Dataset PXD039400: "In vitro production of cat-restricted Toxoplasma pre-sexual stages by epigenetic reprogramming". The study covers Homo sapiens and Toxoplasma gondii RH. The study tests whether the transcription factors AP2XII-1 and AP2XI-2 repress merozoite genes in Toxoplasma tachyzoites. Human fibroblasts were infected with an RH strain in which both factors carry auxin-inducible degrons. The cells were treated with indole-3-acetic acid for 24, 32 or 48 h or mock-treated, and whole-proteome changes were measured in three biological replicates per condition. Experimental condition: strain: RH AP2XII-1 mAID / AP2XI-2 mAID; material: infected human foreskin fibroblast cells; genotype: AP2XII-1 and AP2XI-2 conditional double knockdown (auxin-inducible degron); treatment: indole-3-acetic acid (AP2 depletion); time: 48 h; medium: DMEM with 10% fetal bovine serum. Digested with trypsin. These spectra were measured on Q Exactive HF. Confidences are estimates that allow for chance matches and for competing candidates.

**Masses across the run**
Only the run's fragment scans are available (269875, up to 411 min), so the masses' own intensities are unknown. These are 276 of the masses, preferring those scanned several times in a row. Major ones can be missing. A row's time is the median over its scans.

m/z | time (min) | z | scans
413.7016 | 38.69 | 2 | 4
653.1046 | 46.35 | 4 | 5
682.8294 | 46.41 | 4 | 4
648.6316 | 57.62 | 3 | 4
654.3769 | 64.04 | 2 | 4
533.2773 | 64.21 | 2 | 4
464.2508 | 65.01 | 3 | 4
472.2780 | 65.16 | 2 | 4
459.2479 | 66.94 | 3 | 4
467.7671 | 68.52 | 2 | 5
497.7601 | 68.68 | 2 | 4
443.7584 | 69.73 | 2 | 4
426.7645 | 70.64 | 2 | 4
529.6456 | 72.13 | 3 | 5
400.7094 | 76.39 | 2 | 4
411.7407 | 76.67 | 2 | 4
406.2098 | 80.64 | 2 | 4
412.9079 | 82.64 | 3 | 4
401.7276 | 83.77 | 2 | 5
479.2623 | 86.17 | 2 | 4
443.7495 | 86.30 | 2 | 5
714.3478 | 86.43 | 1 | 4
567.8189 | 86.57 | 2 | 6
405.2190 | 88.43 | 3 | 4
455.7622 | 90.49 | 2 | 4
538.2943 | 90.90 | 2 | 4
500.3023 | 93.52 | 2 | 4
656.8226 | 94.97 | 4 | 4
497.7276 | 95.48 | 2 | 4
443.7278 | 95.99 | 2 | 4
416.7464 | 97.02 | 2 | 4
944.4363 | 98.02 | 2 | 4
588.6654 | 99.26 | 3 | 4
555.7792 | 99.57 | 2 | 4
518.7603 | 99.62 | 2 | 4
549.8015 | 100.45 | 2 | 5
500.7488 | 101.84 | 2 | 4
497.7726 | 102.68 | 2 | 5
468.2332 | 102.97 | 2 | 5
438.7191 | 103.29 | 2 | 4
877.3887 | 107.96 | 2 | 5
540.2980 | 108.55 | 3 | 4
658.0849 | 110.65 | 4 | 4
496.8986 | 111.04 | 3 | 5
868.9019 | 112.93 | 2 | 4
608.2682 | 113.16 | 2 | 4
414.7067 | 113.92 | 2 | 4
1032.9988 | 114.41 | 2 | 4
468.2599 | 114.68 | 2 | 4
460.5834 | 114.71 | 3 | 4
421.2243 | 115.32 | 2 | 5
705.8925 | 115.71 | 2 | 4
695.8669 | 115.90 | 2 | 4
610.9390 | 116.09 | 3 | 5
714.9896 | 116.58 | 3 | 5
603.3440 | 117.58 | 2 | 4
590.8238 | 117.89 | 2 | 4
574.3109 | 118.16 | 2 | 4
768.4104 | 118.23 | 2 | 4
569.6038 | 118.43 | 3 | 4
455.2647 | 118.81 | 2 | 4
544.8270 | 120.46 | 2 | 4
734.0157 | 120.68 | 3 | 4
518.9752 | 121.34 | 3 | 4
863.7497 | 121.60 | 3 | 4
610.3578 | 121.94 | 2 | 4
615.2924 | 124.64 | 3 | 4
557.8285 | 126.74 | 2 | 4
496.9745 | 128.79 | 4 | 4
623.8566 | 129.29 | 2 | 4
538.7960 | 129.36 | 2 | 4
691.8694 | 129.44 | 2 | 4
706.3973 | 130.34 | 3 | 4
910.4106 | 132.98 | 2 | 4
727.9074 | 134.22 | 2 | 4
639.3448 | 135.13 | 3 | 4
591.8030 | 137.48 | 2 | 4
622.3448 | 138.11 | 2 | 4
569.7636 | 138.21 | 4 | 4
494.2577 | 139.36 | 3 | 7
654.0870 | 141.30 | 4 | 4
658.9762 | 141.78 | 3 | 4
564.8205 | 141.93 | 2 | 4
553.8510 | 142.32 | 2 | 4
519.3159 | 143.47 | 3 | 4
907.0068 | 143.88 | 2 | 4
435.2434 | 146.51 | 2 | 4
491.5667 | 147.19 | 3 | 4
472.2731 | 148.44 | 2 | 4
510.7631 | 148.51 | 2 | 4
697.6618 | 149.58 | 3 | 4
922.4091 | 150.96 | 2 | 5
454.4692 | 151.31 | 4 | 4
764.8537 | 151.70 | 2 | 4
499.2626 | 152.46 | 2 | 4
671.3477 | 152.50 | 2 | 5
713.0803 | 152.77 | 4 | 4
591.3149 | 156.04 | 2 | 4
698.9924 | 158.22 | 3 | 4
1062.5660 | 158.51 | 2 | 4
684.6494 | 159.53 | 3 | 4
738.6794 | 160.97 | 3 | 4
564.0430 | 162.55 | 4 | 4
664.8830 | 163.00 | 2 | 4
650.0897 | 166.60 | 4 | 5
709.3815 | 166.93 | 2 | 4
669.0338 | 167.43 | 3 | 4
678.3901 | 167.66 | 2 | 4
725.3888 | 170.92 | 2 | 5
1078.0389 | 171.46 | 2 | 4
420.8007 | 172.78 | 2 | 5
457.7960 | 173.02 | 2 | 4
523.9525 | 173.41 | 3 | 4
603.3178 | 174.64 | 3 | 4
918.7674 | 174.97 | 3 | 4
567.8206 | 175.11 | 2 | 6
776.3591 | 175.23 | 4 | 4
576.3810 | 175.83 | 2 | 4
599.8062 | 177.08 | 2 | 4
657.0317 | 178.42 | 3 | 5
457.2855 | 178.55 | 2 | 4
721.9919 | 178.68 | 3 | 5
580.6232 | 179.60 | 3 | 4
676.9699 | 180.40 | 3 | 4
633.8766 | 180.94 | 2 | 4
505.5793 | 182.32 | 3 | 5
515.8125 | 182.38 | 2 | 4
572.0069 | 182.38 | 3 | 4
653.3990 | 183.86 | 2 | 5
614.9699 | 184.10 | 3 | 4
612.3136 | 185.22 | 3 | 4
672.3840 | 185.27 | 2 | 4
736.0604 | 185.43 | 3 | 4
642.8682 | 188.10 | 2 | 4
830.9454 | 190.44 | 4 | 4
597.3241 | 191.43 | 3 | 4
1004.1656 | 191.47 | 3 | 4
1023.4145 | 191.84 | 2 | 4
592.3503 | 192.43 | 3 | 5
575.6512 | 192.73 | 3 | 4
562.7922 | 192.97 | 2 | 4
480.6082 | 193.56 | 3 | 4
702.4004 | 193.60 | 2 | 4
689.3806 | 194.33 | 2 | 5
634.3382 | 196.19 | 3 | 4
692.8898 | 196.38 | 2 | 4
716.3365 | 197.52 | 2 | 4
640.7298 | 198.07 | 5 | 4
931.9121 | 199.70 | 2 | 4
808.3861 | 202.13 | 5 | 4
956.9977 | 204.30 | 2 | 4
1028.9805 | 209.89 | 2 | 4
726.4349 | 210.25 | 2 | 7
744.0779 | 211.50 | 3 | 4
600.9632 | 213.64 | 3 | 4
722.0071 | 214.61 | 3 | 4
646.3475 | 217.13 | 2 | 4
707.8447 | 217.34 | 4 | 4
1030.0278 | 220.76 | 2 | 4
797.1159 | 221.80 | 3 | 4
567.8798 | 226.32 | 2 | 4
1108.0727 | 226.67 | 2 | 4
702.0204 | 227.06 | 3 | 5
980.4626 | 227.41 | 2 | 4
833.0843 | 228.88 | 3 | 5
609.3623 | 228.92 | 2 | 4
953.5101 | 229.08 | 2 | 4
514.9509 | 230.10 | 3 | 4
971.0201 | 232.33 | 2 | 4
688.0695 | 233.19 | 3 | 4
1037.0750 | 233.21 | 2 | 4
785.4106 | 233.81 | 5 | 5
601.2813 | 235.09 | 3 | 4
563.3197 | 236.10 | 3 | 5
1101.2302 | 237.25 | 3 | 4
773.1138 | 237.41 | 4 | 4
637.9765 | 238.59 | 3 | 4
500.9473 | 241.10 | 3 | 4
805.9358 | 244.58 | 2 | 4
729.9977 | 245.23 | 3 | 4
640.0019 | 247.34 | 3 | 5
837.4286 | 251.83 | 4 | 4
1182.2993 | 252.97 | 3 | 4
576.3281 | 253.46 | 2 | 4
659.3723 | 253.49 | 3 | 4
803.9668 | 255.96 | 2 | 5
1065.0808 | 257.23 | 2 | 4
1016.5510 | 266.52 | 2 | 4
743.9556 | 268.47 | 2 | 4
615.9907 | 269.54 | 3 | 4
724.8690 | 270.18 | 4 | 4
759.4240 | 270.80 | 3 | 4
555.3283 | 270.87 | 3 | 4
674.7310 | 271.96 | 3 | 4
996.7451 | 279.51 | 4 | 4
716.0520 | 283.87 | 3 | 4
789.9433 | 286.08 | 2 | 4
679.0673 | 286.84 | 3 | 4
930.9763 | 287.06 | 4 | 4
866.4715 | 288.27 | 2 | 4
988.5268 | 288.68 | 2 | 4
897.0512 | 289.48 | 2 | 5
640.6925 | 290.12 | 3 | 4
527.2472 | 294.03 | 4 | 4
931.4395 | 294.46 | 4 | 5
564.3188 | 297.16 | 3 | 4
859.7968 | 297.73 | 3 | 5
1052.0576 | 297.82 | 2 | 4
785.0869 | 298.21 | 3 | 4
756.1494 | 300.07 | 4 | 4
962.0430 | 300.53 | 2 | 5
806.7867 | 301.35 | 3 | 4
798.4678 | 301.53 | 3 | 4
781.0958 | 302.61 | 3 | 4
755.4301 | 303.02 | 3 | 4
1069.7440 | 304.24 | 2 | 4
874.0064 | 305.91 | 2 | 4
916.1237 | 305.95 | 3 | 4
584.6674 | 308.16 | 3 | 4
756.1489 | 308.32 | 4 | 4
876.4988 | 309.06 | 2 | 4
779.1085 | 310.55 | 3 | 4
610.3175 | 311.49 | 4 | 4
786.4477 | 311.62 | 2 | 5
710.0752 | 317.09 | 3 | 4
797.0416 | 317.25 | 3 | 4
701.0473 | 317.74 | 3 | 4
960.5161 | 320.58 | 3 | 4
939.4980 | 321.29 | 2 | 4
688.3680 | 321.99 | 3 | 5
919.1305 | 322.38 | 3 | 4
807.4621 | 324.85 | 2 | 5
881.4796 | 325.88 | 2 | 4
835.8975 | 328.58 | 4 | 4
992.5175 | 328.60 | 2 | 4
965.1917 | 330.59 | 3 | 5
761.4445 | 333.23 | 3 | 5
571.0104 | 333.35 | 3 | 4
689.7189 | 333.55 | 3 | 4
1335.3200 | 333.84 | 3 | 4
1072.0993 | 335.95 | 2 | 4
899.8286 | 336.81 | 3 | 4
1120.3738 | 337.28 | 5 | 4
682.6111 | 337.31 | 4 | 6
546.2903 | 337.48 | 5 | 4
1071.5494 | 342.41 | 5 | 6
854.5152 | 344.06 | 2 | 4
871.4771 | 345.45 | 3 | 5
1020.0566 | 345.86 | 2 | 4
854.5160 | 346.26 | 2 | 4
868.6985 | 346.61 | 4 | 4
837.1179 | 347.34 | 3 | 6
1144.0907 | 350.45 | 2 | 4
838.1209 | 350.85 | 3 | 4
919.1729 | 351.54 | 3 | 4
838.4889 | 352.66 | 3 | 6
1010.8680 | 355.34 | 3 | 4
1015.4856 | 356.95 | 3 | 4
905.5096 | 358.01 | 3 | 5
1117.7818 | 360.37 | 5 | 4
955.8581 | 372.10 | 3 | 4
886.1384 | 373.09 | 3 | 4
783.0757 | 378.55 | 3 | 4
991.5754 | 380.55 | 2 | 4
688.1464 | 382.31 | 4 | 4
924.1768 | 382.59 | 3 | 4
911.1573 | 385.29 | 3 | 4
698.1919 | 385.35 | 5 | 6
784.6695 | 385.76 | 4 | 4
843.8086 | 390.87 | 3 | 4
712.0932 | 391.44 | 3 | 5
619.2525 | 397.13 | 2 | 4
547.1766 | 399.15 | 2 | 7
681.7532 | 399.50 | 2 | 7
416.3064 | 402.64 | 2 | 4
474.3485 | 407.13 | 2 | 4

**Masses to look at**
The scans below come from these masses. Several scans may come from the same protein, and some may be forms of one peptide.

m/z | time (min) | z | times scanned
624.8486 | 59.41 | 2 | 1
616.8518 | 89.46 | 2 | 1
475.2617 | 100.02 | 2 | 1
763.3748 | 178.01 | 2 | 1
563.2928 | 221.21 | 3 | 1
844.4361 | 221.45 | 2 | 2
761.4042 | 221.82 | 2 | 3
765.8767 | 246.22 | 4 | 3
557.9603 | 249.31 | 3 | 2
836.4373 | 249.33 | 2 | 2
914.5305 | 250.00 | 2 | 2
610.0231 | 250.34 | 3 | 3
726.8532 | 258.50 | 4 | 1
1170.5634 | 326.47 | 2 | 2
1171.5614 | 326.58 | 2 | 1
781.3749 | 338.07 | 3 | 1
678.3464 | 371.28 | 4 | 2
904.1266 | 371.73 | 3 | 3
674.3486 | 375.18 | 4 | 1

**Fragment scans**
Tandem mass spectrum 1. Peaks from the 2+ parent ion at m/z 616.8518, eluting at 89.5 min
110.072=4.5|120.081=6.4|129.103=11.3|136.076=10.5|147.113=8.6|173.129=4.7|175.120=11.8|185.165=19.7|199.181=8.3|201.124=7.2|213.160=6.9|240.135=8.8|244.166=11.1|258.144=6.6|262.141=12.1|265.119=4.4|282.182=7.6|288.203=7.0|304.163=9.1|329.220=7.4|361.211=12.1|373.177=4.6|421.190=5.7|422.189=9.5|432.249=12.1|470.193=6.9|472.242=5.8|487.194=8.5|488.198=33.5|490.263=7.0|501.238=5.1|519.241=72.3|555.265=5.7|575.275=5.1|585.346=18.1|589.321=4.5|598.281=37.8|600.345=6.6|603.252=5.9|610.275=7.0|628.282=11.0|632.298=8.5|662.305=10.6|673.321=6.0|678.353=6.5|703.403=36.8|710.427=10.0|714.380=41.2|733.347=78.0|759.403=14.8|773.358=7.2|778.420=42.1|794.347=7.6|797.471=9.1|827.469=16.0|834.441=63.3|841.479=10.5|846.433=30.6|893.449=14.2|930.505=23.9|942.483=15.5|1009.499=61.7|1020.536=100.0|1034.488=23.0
Identified fragments: 147.113 = y1+; 244.166 = y2+; 703.403 = y7+; 834.441 = y8+; 1020.536 = y10+; 213.160 = b2+; 129.103 = y1-H2O+; 282.182 = b3-H2O+; 185.165 = a2+
Proposed sequence: LVSVMGSTTLPK
Conf.: very likely
Protein: Rhoptry neck protein RON3 (BN1205_064400, V4YW47, Toxoplasma gondii)

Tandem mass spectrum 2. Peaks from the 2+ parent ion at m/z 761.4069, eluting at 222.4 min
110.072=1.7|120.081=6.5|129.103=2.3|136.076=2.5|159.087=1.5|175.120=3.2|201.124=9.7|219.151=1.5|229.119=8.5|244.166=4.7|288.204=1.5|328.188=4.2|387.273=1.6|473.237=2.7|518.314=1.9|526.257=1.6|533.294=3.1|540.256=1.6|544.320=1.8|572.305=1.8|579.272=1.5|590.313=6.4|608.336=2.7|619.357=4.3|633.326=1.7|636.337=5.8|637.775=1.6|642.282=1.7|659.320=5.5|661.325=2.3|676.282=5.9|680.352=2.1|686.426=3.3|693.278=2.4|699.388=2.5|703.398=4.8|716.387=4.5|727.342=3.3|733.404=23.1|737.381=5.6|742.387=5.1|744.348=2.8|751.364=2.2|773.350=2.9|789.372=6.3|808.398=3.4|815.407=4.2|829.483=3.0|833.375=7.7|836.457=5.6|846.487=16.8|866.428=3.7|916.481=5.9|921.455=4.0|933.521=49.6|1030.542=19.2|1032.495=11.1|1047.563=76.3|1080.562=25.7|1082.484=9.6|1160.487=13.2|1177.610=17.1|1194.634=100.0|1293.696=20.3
Identified fragments: 175.120 = y1+; 288.204 = y2+; 387.273 = y3+; 518.314 = y4+; 619.357 = y5+; 733.404 = y6+; 846.487 = y7+; 933.521 = y8+; 1047.563 = y9+; 1194.634 = y10+; 1293.696 = y11+; 229.119 = b2+; 328.188 = b3+; 1030.542 = y9-NH3+; 1177.610 = y10-NH3+; 201.124 = a2+; 120.081 = immonium F
Proposed sequence: DIVFNSLNTMVLR
Conf.: very likely
Protein: Rhoptry neck protein RON3 (BN1205_064400, V4YW47, Toxoplasma gondii)

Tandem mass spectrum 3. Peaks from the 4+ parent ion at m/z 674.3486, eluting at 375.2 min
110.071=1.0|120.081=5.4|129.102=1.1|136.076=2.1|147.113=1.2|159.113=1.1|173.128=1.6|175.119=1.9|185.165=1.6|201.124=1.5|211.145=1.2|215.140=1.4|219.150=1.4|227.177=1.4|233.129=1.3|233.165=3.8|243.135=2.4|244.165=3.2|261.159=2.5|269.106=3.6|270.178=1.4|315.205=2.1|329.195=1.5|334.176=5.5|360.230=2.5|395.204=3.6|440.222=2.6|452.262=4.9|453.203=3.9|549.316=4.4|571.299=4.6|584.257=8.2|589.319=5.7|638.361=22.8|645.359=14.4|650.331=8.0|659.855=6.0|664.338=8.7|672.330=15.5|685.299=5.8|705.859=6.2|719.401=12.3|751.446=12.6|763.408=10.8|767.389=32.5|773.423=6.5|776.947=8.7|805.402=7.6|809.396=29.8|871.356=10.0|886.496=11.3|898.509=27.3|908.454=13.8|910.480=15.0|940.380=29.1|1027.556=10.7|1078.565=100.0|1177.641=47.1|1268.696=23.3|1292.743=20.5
Identified fragments: 147.113 = y1+; 672.330 = y5+; 809.396 = y6+; 908.454 = y7+; 1078.565 = y9+; 1177.641 = y10+; 589.319 = y10++; 719.401 = y12++; 269.106 = b2+; 584.257 = b5+; 685.299 = b6+; 871.356 = b8+; 129.102 = y1-H2O+; 940.380 = b9-H2O+; 173.128 = internal-SL-CO; 201.124 = internal-SL; 233.165 = internal-FL-CO; 261.159 = internal-FL; 334.176 = internal-SVF; 360.230 = internal-VFL; 110.071 = immonium H; 120.081 = immonium F; 136.076 = immonium Y
Proposed sequence: MHSLDTADSLSVFLVGLVHYAYQK
Conf.: very likely
Protein: Rhoptry neck protein RON3 (BN1205_064400, V4YW47, Toxoplasma gondii)

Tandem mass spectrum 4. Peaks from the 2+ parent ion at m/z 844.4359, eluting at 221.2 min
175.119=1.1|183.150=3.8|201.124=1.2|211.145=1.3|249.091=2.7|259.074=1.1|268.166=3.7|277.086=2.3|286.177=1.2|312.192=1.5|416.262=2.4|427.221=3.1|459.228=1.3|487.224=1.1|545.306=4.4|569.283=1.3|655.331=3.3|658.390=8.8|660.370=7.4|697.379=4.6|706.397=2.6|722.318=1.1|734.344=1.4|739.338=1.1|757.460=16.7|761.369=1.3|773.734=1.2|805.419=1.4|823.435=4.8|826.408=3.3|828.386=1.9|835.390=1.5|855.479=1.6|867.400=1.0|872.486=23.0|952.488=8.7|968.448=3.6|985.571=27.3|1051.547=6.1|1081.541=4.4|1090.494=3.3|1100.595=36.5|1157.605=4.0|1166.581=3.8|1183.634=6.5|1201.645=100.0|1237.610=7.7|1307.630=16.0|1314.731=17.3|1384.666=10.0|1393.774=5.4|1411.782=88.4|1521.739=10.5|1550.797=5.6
Identified fragments: 175.119 = y1+; 416.262 = y3+; 545.306 = y4+; 658.390 = y5+; 757.460 = y6+; 872.486 = y7+; 985.571 = y8+; 1100.595 = y9+; 1201.645 = y10+; 1314.731 = y11+; 1411.782 = y12+; 706.397 = y12++; 277.086 = b2+; 487.224 = b4+; 1183.634 = y10-H2O+; 1393.774 = y12-H2O+; 259.074 = b2-H2O+; 249.091 = a2+; 459.228 = a4+; 183.150 = internal-PI-CO; 211.145 = internal-PI; 312.192 = internal-PIT; 427.221 = internal-PITD; 655.331 = internal-PITDLD
Proposed sequence: M[+15.9949]EPITDLDVLEQLR
Conf.: near certain
Protein: Rhoptry neck protein RON3 (BN1205_064400, V4YW47, Toxoplasma gondii)

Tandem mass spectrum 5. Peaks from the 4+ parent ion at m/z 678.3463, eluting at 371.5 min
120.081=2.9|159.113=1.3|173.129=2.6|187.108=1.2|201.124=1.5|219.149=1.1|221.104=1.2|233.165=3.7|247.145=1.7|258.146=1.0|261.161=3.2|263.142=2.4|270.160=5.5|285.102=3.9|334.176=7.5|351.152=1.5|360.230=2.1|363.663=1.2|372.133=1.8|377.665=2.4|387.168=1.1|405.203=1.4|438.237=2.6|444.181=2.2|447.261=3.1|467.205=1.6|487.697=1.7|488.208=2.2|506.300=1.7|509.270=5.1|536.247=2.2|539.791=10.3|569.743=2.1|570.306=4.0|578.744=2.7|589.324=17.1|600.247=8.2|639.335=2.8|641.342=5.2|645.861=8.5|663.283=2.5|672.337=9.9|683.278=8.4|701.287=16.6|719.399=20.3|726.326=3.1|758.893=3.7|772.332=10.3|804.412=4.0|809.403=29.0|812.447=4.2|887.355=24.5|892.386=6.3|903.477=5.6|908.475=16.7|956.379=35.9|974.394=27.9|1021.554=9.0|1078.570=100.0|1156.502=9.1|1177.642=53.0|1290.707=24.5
Against scan 3, this peptide measures about 15.99 Da heavier. Shared peaks include that scan's y5+, y6+, y7+, y9+, y10+, y10++ and y12++. Shifted by that mass: scan 3's b2+ to 285.102, b5+ to 600.247, b6+ to 701.287, b8+ to 887.355.
Identified fragments: 438.237 = y3+; 509.270 = y4+; 672.337 = y5+; 809.403 = y6+; 405.203 = y6++; 908.475 = y7+; 1021.554 = y8+; 1078.570 = y9+; 539.791 = y9++; 1177.642 = y10+; 589.324 = y10++; 1290.707 = y11+; 645.861 = y11++; 719.399 = y12++; 812.447 = y14++; 285.102 = b2+; 372.133 = b3+; 600.247 = b5+; 701.287 = b6+; 351.152 = b6++; 772.332 = b7+; 887.355 = b8+; 444.181 = b8++; 974.394 = b9+; 487.697 = b9++; 258.146 = y2-NH3+; 221.104 = b2-CH4SO+; 467.205 = b4-H2O+; 536.247 = b5-CH4SO+; 683.278 = b6-H2O+; 377.665 = b7-H2O++; 956.379 = b9-H2O+; 1156.502 = b11-H2O+; 578.744 = b11-H2O++; 159.113 = internal-SV-CO; 173.129 = internal-SL-CO; 187.108 = internal-SV; 201.124 = internal-SL; 219.149 = internal-VF-CO; 233.165 = internal-FL-CO; 247.145 = internal-VF; 261.161 = internal-FL; 334.176 = internal-SVF; 360.230 = internal-VFL; 447.261 = internal-LSVF; 120.081 = immonium F
Proposed sequence: M[+15.9949]HSLDTADSLSVFLVGLVHYAYQK
Conf.: near certain
Protein: Rhoptry neck protein RON3 (BN1205_064400, V4YW47, Toxoplasma gondii)

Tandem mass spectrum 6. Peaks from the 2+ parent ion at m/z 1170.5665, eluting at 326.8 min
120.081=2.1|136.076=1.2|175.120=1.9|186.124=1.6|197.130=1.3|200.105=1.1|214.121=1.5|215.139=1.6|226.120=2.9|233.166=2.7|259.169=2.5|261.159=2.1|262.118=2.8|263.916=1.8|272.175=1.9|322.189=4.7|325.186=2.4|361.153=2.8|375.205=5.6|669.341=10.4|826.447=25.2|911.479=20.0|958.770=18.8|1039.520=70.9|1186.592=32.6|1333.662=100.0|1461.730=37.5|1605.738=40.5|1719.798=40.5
Identified fragments: 175.120 = y1+; 322.189 = y2+; 669.341 = y5+; 911.479 = y7+; 1039.520 = y9+; 1186.592 = y10+; 1333.662 = y11+; 1461.730 = y12+; 1605.738 = y14+; 1719.798 = y15+; 261.159 = b2+; 375.205 = b3+; 233.166 = a2+; 186.124 = internal-NV-CO; 214.121 = internal-NV; 262.118 = internal-FN; 361.153 = internal-NVM[+15.9949]; 120.081 = immonium F
Proposed sequence: LFNVM[+15.9949]NGSQFFGALEFAEFR
Conf.: near certain
Protein: Rhoptry neck protein RON3 (BN1205_064400, V4YW47, Toxoplasma gondii)

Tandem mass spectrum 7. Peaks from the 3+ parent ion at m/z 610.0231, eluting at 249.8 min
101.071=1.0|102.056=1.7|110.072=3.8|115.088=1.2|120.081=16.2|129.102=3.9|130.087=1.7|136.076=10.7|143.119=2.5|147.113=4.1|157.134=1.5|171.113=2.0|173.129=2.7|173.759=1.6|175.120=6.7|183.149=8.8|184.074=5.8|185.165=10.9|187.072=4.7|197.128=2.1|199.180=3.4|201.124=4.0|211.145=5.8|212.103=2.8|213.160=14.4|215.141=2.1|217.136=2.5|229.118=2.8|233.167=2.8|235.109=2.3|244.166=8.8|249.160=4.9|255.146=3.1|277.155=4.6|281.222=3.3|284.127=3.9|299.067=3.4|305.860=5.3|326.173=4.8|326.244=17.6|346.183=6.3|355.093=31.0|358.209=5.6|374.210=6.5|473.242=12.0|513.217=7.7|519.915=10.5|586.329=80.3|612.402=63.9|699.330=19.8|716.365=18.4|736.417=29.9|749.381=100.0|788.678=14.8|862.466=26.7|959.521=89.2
Identified fragments: 147.113 = y1+; 244.166 = y2+; 358.209 = y3+; 749.381 = y6+; 862.466 = y7+; 959.521 = y8+; 213.160 = b2+; 326.244 = b3+; 129.102 = y1-H2O+; 130.087 = y1-NH3+; 185.165 = a2+; 183.149 = internal-PL-CO; 201.124 = internal-LD-CO; 211.145 = internal-PL; 212.103 = internal-NP; 229.118 = internal-LD; 249.160 = internal-LY-CO; 277.155 = internal-LY; 374.210 = internal-PLY; 716.365 = internal-PLYLDN; 102.056 = immonium E; 136.076 = immonium Y
Proposed sequence: VLLVLETTPLYLDNPK
Conf.: near certain
Protein: Rhoptry neck protein RON3 (BN1205_064400, V4YW47, Toxoplasma gondii)

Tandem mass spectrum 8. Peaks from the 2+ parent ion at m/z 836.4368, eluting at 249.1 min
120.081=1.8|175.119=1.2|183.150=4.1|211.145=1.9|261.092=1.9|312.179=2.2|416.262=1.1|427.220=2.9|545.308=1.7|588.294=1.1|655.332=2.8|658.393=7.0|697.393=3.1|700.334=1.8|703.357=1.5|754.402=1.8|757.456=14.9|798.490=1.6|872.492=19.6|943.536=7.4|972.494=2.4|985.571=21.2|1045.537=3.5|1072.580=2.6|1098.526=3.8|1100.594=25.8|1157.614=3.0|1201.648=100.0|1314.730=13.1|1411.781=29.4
Relative to scan 4, the neutral mass is about 16.00 Da lighter. Recurring here: that scan's y5+, y6+, y7+, y8+, y9+, y10+, y11+ and y12+. Shifted by that mass: scan 4's b2+ to 261.092.
Identified fragments: 175.119 = y1+; 416.262 = y3+; 545.308 = y4+; 658.393 = y5+; 757.456 = y6+; 872.492 = y7+; 985.571 = y8+; 1100.594 = y9+; 1201.648 = y10+; 1314.730 = y11+; 1411.781 = y12+; 261.092 = b2+; 697.393 = y12-H2O++; 183.150 = internal-PI-CO; 211.145 = internal-PI; 427.220 = internal-PITD; 655.332 = internal-PITDLD
Proposed sequence: MEPITDLDVLEQLR
Conf.: near certain
Protein: Rhoptry neck protein RON3 (BN1205_064400, V4YW47, Toxoplasma gondii)

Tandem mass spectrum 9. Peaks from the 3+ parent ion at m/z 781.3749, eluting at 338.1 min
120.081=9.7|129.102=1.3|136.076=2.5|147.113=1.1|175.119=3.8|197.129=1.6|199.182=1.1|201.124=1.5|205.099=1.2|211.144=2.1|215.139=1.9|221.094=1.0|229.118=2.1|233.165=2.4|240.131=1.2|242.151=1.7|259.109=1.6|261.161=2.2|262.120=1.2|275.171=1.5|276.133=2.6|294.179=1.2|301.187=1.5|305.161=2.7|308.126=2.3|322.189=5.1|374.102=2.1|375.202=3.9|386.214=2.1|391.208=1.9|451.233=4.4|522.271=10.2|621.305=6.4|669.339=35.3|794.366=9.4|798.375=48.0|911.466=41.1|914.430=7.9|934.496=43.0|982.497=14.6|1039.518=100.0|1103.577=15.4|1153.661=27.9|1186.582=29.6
Identified fragments: 175.119 = y1+; 322.189 = y2+; 451.233 = y3+; 522.271 = y4+; 669.339 = y5+; 798.375 = y6+; 911.466 = y7+; 982.497 = y8+; 1039.518 = y9+; 1186.582 = y10+; 261.161 = b2+; 375.202 = b3+; 621.305 = b5+; 305.161 = y2-NH3+; 233.165 = a2+; 205.099 = internal-FG; 242.151 = internal-GAL; 262.120 = internal-FN; 276.133 = internal-QF; 120.081 = immonium F
Proposed sequence: LFNVM[+15.9949]N[+0.9840]GSQFFGALEFAEFR as its M+1 isotope
Conf.: likely
Competing matches: LFNVM[+15.9949]NGSQFFGALEFAEFR as its M+2 isotope (long shot)
Either deamidation, or the instrument picked a heavier isotope.
Protein: Rhoptry neck protein RON3 (BN1205_064400, V4YW47, Toxoplasma gondii)

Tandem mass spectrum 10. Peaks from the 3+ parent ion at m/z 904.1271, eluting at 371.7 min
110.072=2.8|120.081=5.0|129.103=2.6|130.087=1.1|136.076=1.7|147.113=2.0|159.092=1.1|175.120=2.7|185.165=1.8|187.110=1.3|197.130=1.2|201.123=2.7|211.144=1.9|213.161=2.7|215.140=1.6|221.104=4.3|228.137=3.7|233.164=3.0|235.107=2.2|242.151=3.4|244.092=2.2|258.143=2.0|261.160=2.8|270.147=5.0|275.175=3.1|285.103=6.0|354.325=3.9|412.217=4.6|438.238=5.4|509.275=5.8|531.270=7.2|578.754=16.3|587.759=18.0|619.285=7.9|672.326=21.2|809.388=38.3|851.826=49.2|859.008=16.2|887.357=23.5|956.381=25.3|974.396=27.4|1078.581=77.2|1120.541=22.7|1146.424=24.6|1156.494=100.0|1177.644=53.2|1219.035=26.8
Same neutral mass as scan 5, at another charge and at about the same time. Shared peaks include scan 5's b8+, b9+, y3+, y4+, y5+, y6+, y9+ and y10+.
Identified fragments: 147.113 = y1+; 275.175 = y2+; 438.238 = y3+; 509.275 = y4+; 672.326 = y5+; 809.388 = y6+; 1078.581 = y9+; 1177.644 = y10+; 285.103 = b2+; 887.357 = b8+; 974.396 = b9+; 587.759 = b11++; 129.103 = y1-H2O+; 130.087 = y1-NH3+; 258.143 = y2-NH3+; 531.270 = y9-NH3++; 221.104 = b2-CH4SO+; 956.381 = b9-H2O+; 1156.494 = b11-H2O+; 578.754 = b11-H2O++; 185.165 = internal-LV-CO; 187.110 = internal-SV; 201.123 = internal-SL; 213.161 = internal-LV; 233.164 = internal-FL-CO; 235.107 = internal-YA; 261.160 = internal-FL; 110.072 = immonium H; 120.081 = immonium F; 136.076 = immonium Y
Proposed sequence: M[+15.9949]HSLDTADSLSVFLVGLVHYAYQK
Conf.: near certain
Protein: Rhoptry neck protein RON3 (BN1205_064400, V4YW47, Toxoplasma gondii)

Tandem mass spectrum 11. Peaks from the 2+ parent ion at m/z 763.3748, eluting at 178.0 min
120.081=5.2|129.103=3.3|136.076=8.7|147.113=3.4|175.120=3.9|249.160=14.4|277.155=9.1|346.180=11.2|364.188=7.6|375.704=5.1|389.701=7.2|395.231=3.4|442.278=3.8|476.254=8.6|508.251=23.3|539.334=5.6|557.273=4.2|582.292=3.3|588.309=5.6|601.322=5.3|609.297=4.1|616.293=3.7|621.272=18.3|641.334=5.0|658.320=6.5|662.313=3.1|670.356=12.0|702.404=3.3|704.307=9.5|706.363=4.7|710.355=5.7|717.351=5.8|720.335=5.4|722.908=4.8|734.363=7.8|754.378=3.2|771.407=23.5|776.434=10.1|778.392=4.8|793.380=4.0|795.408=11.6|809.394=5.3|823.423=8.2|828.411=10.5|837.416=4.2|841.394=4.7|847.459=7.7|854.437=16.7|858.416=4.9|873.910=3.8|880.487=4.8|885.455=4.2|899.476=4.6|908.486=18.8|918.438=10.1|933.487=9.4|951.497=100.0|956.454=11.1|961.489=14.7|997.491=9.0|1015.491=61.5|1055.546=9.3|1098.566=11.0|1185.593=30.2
Identified fragments: 147.113 = y1+; 395.231 = y3+; 670.356 = y5+; 771.407 = y6+; 918.438 = y7+; 1015.491 = y8+; 508.251 = y8++; 277.155 = b2+; 364.188 = b3+; 129.103 = y1-H2O+; 951.497 = y8-CH4SO+; 997.491 = y8-H2O+; 476.254 = y8-CH4SO++; 1098.566 = y9-CH4SO+; 1185.593 = y10-CH4SO+; 616.293 = y10-H2O++; 346.180 = b3-H2O+; 249.160 = a2+; 754.378 = prec-H2O++; 621.272 = internal-PM[+15.9949]TFQ; 120.081 = immonium F; 136.076 = immonium Y
Proposed sequence: LYSFPM[+15.9949]TFQTFK
Conf.: near certain
Protein: Rhoptry neck protein RON3 (BN1205_064400, V4YW47, Toxoplasma gondii)

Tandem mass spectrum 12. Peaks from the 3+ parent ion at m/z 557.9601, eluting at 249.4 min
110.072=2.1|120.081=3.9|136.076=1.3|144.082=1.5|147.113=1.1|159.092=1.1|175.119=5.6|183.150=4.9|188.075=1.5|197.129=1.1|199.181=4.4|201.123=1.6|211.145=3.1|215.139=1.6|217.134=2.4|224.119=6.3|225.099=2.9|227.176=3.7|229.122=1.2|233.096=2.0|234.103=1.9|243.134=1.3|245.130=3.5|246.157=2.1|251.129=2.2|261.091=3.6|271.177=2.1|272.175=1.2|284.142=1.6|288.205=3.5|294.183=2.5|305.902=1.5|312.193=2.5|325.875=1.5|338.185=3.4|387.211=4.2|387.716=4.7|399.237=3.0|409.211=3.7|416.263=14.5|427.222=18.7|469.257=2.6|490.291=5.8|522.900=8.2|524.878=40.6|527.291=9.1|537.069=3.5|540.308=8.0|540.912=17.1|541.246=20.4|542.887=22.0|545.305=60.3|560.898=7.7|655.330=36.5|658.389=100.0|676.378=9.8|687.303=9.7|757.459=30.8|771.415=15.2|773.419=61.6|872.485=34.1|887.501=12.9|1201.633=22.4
Same neutral mass as scan 8, at another charge and at about the same time. Recurring here: scan 8's b2+, y1+, y3+, y4+, y5+, y6+ and y7+.
Identified fragments: 175.119 = y1+; 288.205 = y2+; 416.263 = y3+; 545.305 = y4+; 658.389 = y5+; 757.459 = y6+; 872.485 = y7+; 261.091 = b2+; 687.303 = b6+; 271.177 = y2-NH3+; 399.237 = y3-NH3+; 527.291 = y4-H2O+; 233.096 = a2+; 183.150 = internal-PI-CO; 197.129 = internal-IT-H2O; 211.145 = internal-PI; 215.139 = internal-IT; 243.134 = internal-LE; 294.183 = internal-PIT-H2O; 312.193 = internal-PIT; 427.222 = internal-PITD; 655.330 = internal-PITDLD
Proposed sequence: MEPITDLDVLEQLR
Conf.: near certain
Protein: Rhoptry neck protein RON3 (BN1205_064400, V4YW47, Toxoplasma gondii)

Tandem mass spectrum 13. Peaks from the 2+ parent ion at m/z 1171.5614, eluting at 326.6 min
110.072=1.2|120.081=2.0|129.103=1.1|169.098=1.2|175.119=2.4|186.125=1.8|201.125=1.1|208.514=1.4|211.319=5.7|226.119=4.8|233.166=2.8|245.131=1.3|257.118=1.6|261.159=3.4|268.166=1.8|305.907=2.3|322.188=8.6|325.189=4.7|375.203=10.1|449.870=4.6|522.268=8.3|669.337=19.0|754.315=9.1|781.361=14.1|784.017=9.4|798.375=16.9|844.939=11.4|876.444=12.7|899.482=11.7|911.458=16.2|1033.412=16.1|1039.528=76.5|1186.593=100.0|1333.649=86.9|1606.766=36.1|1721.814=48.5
Identified fragments: 175.119 = y1+; 322.188 = y2+; 522.268 = y4+; 669.337 = y5+; 798.375 = y6+; 911.458 = y7+; 1039.528 = y9+; 1186.593 = y10+; 1333.649 = y11+; 261.159 = b2+; 375.203 = b3+; 233.166 = a2+; 120.081 = immonium F
Proposed sequence: LFNVM[+15.9949]N[+0.9840]GSQFFGALEFAEFR as its M+1 isotope
Conf.: toss-up
Competing matches: LFNVM[+15.9949]NGSQ[+0.9840]FFGALEFAEFR as its M+1 isotope (long shot); LFNVM[+15.9949]NGSQFFGALEFAEFR as its M+2 isotope (long shot)
Either deamidation, or the instrument picked a heavier isotope.
Protein: Rhoptry neck protein RON3 (BN1205_064400, V4YW47, Toxoplasma gondii)

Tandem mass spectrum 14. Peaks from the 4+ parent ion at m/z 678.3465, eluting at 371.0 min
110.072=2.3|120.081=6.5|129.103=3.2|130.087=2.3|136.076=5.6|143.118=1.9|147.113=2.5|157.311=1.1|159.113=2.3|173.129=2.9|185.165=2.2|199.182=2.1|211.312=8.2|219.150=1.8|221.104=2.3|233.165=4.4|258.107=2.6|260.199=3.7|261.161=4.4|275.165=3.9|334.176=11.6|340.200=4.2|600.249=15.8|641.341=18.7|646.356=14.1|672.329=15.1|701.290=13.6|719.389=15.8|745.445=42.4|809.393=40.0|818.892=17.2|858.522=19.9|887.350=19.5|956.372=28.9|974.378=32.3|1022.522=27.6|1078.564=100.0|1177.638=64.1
The same precursor as scan 5. Recurring here: that scan's b6+, b8+, b9+, y5+, y6+, y9+, y10+ and y12++.
Identified fragments: 147.113 = y1+; 672.329 = y5+; 809.393 = y6+; 1078.564 = y9+; 1177.638 = y10+; 719.389 = y12++; 600.249 = b5+; 701.290 = b6+; 887.350 = b8+; 974.378 = b9+; 129.103 = y1-H2O+; 130.087 = y1-NH3+; 221.104 = b2-CH4SO+; 956.372 = b9-H2O+; 233.165 = internal-FL-CO; 261.161 = internal-FL; 334.176 = internal-SVF; 110.072 = immonium H; 120.081 = immonium F; 136.076 = immonium Y
Proposed sequence: M[+15.9949]HSLDTADSLSVFLVGLVHYAYQK
Conf.: very likely
Protein: Rhoptry neck protein RON3 (BN1205_064400, V4YW47, Toxoplasma gondii)

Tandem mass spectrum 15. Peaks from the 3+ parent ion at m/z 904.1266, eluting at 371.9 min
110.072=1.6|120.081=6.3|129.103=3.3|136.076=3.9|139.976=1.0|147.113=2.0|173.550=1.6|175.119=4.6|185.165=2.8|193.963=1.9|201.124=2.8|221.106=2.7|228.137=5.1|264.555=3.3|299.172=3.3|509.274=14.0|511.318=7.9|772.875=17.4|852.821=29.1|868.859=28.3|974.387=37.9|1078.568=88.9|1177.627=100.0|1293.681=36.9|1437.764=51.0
The same neutral mass as scan 14, in a different charge state. Recurring here: that scan's b9+, y1+, y9+ and y10+.
Identified fragments: 147.113 = y1+; 509.274 = y4+; 1078.568 = y9+; 1177.627 = y10+; 1437.764 = y12+; 974.387 = b9+; 129.103 = y1-H2O+; 201.124 = internal-SL; 110.072 = immonium H; 120.081 = immonium F; 136.076 = immonium Y
Proposed sequence: M[+15.9949]HSLDTADSLSVFLVGLVHYAYQK
Conf.: very likely
Protein: Rhoptry neck protein RON3 (BN1205_064400, V4YW47, Toxoplasma gondii)

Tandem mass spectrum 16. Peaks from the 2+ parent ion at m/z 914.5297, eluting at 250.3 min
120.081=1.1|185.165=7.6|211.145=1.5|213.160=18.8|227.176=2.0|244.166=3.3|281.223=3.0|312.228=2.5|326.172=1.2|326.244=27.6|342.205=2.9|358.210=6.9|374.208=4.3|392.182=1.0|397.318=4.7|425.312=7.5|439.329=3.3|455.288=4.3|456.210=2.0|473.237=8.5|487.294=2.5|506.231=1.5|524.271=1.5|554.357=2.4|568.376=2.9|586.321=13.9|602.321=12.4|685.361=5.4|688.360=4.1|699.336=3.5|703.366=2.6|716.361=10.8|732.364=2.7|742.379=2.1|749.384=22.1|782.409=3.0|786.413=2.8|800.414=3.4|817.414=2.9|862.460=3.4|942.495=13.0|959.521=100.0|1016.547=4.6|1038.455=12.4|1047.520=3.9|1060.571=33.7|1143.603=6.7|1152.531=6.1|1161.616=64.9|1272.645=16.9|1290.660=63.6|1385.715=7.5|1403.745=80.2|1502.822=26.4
Same neutral mass as scan 7, in a different charge state and at about the same time. The peaks in common include that scan's b2+, b3+, y2+, y3+, y6+ and y8+.
Identified fragments: 244.166 = y2+; 358.210 = y3+; 473.237 = y4+; 586.321 = y5+; 749.384 = y6+; 959.521 = y8+; 1060.571 = y9+; 1161.616 = y10+; 1290.660 = y11+; 1403.745 = y12+; 1502.822 = y13+; 213.160 = b2+; 326.244 = b3+; 425.312 = b4+; 456.210 = y4-NH3+; 732.364 = y6-NH3+; 942.495 = y8-NH3+; 1143.603 = y10-H2O+; 1272.645 = y11-H2O+; 185.165 = a2+; 397.318 = a4+; 211.145 = internal-PL; 227.176 = internal-LL; 342.205 = internal-VLE; 374.208 = internal-PLY; 392.182 = internal-YLD; 439.329 = internal-LLVL; 455.288 = internal-LVLE; 487.294 = internal-PLYL; 602.321 = internal-PLYLD; 716.361 = internal-PLYLDN
Proposed sequence: VLLVLETTPLYLDNPK
Conf.: near certain
Protein: Rhoptry neck protein RON3 (BN1205_064400, V4YW47, Toxoplasma gondii)

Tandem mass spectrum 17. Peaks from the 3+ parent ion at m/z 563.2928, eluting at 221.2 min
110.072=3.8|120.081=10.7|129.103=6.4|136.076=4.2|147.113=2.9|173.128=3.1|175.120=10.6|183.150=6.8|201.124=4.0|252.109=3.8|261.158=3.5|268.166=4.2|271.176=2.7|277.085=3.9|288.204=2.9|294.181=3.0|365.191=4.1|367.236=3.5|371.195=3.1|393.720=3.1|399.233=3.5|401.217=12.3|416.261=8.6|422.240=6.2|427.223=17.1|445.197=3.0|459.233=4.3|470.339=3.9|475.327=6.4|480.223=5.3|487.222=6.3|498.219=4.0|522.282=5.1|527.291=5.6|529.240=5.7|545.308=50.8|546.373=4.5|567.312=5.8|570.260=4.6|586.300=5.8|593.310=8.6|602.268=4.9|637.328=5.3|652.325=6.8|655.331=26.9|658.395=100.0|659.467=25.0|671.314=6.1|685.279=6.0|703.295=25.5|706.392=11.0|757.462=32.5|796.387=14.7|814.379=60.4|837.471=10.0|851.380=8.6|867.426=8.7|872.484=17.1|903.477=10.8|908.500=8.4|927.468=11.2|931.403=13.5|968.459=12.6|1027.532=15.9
The same neutral mass as scan 4, at another charge and at about the same time. The peaks in common include scan 4's b4+, y1+, y3+, y4+, y5+, y6+, y7+ and y12++.
Identified fragments: 175.120 = y1+; 288.204 = y2+; 416.261 = y3+; 545.308 = y4+; 658.395 = y5+; 757.462 = y6+; 872.484 = y7+; 706.392 = y12++; 277.085 = b2+; 487.222 = b4+; 703.295 = b6+; 931.403 = b8+; 271.176 = y2-NH3+; 399.233 = y3-NH3+; 527.291 = y4-H2O+; 570.260 = b5-H2O+; 685.279 = b6-H2O+; 371.195 = internal-LEQ; 655.331 = internal-PITDLD
Proposed sequence: M[+15.9949]EPITDLDVLEQLR
Conf.: near certain
Protein: Rhoptry neck protein RON3 (BN1205_064400, V4YW47, Toxoplasma gondii)

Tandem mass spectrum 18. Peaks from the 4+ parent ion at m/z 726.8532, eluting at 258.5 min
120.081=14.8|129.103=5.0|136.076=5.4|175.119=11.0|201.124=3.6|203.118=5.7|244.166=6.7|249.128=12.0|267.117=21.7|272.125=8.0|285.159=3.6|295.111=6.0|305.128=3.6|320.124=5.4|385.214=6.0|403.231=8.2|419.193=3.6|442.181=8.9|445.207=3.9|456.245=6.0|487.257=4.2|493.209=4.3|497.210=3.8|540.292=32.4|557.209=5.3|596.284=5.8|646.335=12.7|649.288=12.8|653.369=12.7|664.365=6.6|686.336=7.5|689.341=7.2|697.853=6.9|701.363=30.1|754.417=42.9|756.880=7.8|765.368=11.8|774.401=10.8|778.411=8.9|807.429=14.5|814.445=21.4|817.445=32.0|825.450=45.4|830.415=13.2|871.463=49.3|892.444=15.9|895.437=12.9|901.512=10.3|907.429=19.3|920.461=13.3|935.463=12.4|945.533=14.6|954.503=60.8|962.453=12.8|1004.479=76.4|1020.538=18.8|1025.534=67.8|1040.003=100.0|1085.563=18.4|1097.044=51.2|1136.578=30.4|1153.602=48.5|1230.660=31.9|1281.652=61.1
Identified fragments: 175.119 = y1+; 403.231 = y3+; 540.292 = y4+; 653.369 = y5+; 754.417 = y6+; 825.450 = y7+; 954.503 = y8+; 1025.534 = y9+; 1153.602 = y10+; 1281.652 = y11+; 895.437 = y15++; 1004.479 = y17++; 1040.003 = y18++; 295.111 = b2+; 442.181 = b3+; 557.209 = b4+; 385.214 = y3-H2O+; 1136.578 = y10-NH3+; 765.368 = y13-NH3++; 493.209 = b4-CH4SO+; 267.117 = a2+; 272.125 = internal-DGV; 320.124 = internal-FDG; 419.193 = internal-FDGV; 120.081 = immonium F
Proposed sequence: M[+15.9949]FFDGVLAFADQHQQQAEATLHLDR
Conf.: near certain
Protein: Rhoptry neck protein RON3 (BN1205_064400, V4YW47, Toxoplasma gondii)

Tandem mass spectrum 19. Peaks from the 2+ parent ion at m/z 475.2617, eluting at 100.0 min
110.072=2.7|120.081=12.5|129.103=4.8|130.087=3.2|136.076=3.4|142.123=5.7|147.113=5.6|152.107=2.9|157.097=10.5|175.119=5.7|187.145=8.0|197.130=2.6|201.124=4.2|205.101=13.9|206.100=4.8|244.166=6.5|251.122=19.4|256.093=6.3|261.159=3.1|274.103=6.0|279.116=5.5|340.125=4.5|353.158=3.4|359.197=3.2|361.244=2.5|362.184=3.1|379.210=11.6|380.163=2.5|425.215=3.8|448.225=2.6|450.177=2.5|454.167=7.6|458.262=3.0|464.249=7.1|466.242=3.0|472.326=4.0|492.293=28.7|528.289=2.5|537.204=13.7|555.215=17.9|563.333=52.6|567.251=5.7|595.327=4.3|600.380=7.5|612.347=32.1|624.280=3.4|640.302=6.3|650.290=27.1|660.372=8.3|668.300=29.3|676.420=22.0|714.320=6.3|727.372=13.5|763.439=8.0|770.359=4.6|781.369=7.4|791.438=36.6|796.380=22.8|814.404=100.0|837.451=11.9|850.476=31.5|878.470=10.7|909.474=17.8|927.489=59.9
Identified fragments: 175.119 = y1+; 379.210 = y3+; 492.293 = y4+; 563.333 = y5+; 676.420 = y6+; 791.438 = y7+; 878.470 = y8+; 274.103 = b3+; 362.184 = y3-NH3+; 256.093 = b3-H2O+; 120.081 = immonium F
Proposed sequence: ASDLALFGR
Conf.: near certain
Protein: Rhoptry neck protein RON3 (BN1205_064400, V4YW47, Toxoplasma gondii)
Probably co-isolated: LTMFLSDHNTIK (3+, m/z 473.92): 147.113 = y1+; 361.244 = y3+; 612.347 = y5+; 727.372 = y6+; 814.404 = y7+; 927.489 = y8+

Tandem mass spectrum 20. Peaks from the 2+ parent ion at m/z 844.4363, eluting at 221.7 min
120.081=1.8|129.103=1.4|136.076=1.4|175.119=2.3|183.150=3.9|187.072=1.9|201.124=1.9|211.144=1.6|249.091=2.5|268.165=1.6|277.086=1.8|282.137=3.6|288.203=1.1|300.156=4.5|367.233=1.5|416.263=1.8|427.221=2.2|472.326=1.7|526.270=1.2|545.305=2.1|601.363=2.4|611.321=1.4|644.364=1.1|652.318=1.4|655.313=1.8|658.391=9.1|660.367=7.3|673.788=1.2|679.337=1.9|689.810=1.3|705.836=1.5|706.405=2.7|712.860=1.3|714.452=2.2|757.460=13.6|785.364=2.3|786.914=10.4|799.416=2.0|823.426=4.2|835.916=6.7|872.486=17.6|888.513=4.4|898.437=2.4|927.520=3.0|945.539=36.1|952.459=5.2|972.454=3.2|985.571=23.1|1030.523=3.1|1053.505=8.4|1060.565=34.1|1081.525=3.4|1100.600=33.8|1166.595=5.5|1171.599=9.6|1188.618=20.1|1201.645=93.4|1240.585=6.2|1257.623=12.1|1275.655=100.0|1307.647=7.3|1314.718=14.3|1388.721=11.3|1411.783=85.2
Same precursor as scan 4. Recurring here: that scan's y4+, y5+, y6+, y7+, y8+, y9+, y10+ and y12+.
Identified fragments: 175.119 = y1+; 288.203 = y2+; 416.263 = y3+; 545.305 = y4+; 658.391 = y5+; 757.460 = y6+; 872.486 = y7+; 985.571 = y8+; 1100.600 = y9+; 1201.645 = y10+; 1411.783 = y12+; 277.086 = b2+; 249.091 = a2+; 835.916 = prec-NH3++; 183.150 = internal-PI-CO; 211.144 = internal-PI; 427.221 = internal-PITD
Proposed sequence: M[+15.9949]EPITDLDVLEQLR
Conf.: near certain
Protein: Rhoptry neck protein RON3 (BN1205_064400, V4YW47, Toxoplasma gondii)

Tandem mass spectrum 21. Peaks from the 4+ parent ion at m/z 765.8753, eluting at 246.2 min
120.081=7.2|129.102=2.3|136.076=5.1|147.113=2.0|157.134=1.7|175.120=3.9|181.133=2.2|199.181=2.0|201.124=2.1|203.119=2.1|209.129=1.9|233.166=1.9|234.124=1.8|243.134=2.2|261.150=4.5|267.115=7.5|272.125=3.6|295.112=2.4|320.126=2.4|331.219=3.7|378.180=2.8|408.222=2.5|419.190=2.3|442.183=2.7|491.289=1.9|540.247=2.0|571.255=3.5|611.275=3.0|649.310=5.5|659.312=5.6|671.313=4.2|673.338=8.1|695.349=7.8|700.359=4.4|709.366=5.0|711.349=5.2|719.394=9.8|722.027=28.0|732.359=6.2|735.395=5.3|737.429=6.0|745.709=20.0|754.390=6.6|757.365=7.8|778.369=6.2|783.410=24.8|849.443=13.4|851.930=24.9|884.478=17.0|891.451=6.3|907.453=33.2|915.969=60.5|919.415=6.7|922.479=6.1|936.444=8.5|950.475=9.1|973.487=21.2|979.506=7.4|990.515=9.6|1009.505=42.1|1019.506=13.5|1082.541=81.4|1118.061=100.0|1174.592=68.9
Relative to scan 18, the neutral mass is about 156.09 Da heavier. Shared peaks include scan 18's b2+, b3+ and y1+. Moved by the same mass, divided by the ion's charge: scan 18's y15++ to 973.487 (y16++ here), y17++ to 1082.541 (y18++ here), y18++ to 1118.061 (y19++ here).
Identified fragments: 175.120 = y1+; 331.219 = y2+; 491.289 = y8++; 719.394 = y12++; 783.410 = y13++; 851.930 = y14++; 915.969 = y15++; 973.487 = y16++; 1082.541 = y18++; 722.027 = y18+++; 1118.061 = y19++; 745.709 = y19+++; 1174.592 = y20++; 295.112 = b2+; 442.183 = b3+; 907.453 = y15-NH3++; 378.180 = b3-CH4SO+; 267.115 = a2+; 272.125 = internal-DGV; 320.126 = internal-FDG; 120.081 = immonium F
Proposed sequence: M[+15.9949]FFDGVLAFADQHQQQAEATLHLDRR
Conf.: near certain
Protein: Rhoptry neck protein RON3 (BN1205_064400, V4YW47, Toxoplasma gondii)

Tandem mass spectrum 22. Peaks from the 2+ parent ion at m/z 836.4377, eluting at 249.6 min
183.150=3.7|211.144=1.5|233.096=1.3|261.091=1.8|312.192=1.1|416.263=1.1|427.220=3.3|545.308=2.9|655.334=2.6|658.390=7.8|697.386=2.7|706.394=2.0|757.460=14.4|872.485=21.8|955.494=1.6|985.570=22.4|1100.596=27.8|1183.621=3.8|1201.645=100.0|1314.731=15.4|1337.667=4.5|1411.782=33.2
Same precursor as scan 8. The peaks in common include scan 8's y5+, y6+, y7+, y8+, y9+, y10+, y11+ and y12+.
Identified fragments: 416.263 = y3+; 545.308 = y4+; 658.390 = y5+; 757.460 = y6+; 872.485 = y7+; 985.570 = y8+; 1100.596 = y9+; 1201.645 = y10+; 1314.731 = y11+; 1411.782 = y12+; 706.394 = y12++; 261.091 = b2+; 697.386 = y12-H2O++; 233.096 = a2+; 183.150 = internal-PI-CO; 211.144 = internal-PI; 312.192 = internal-PIT; 427.220 = internal-PITD; 655.334 = internal-PITDLD
Proposed sequence: MEPITDLDVLEQLR
Conf.: near certain
Protein: Rhoptry neck protein RON3 (BN1205_064400, V4YW47, Toxoplasma gondii)

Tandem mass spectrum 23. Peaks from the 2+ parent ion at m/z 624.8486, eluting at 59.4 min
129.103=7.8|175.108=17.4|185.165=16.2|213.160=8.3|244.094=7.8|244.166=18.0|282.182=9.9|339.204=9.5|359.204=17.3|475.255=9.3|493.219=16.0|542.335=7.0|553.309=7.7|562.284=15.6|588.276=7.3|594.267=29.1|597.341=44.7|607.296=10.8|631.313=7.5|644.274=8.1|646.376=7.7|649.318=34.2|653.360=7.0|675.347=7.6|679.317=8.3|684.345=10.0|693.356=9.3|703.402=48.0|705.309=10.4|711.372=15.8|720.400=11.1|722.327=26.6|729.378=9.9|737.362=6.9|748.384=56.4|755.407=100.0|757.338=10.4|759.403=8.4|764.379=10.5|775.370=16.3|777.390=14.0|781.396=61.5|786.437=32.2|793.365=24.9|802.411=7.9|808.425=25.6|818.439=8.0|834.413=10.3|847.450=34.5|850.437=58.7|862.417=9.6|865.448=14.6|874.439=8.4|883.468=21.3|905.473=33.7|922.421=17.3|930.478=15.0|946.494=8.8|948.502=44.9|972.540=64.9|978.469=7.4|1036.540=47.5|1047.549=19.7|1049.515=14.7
Compared with scan 1, the neutral mass is about 15.99 Da heavier. Recurring here: scan 1's b2+, y2+ and y7+. Shifted by that mass: scan 1's y8+ to 850.437, y10+ to 1036.540.
Identified fragments: 244.166 = y2+; 646.376 = y6+; 703.402 = y7+; 850.437 = y8+; 475.255 = y9++; 1036.540 = y10+; 213.160 = b2+; 129.103 = y1-H2O+; 786.437 = y8-CH4SO+; 972.540 = y10-CH4SO+; 282.182 = b3-H2O+; 874.439 = b9-H2O+; 185.165 = a2+
Proposed sequence: LVSVM[+15.9949]GSTTLPK
Conf.: near certain
Protein: Rhoptry neck protein RON3 (BN1205_064400, V4YW47, Toxoplasma gondii)

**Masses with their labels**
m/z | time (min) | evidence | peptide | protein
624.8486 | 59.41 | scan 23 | LVSVM[+15.9949]GSTTLPK | Rhoptry neck protein RON3 (V4YW47)
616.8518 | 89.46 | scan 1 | LVSVMGSTTLPK | Rhoptry neck protein RON3 (V4YW47)
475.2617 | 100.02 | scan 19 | ASDLALFGR | Rhoptry neck protein RON3 (V4YW47)
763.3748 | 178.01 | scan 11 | LYSFPM[+15.9949]TFQTFK | Rhoptry neck protein RON3 (V4YW47)
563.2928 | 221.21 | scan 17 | M[+15.9949]EPITDLDVLEQLR | Rhoptry neck protein RON3 (V4YW47)
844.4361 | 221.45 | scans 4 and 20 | M[+15.9949]EPITDLDVLEQLR | Rhoptry neck protein RON3 (V4YW47)
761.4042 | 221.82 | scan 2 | DIVFNSLNTMVLR | Rhoptry neck protein RON3 (V4YW47)
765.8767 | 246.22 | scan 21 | M[+15.9949]FFDGVLAFADQHQQQAEATLHLDRR | Rhoptry neck protein RON3 (V4YW47)
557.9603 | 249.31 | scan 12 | MEPITDLDVLEQLR | Rhoptry neck protein RON3 (V4YW47)
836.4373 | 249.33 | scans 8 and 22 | MEPITDLDVLEQLR | Rhoptry neck protein RON3 (V4YW47)
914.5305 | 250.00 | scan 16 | VLLVLETTPLYLDNPK | Rhoptry neck protein RON3 (V4YW47)
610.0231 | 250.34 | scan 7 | VLLVLETTPLYLDNPK | Rhoptry neck protein RON3 (V4YW47)
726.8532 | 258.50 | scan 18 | M[+15.9949]FFDGVLAFADQHQQQAEATLHLDR | Rhoptry neck protein RON3 (V4YW47)
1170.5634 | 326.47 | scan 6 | LFNVM[+15.9949]NGSQFFGALEFAEFR | Rhoptry neck protein RON3 (V4YW47)
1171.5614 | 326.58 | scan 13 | LFNVM[+15.9949]N[+0.9840]GSQFFGALEFAEFR as its M+1 isotope (uncertain) | Rhoptry neck protein RON3 (V4YW47)
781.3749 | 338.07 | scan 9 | LFNVM[+15.9949]N[+0.9840]GSQFFGALEFAEFR as its M+1 isotope (uncertain) | Rhoptry neck protein RON3 (V4YW47)
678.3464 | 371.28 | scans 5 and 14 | M[+15.9949]HSLDTADSLSVFLVGLVHYAYQK | Rhoptry neck protein RON3 (V4YW47)
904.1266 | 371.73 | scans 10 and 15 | M[+15.9949]HSLDTADSLSVFLVGLVHYAYQK | Rhoptry neck protein RON3 (V4YW47)
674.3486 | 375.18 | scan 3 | MHSLDTADSLSVFLVGLVHYAYQK | Rhoptry neck protein RON3 (V4YW47)

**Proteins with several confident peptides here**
- Scans 1, 2, 3, 4, 5, 6, 7, 8, 9, 10, 11, 12, 13, 14, 15, 16, 17, 18, 19, 20, 21, 22 and 23: 10 peptides of Rhoptry neck protein RON3 (BN1205_064400, V4YW47, Toxoplasma gondii). These scans cover residues 921-995, 1137-1150, 1202-1213, 1217-1236 and 1251-1275 of its 1958 residues.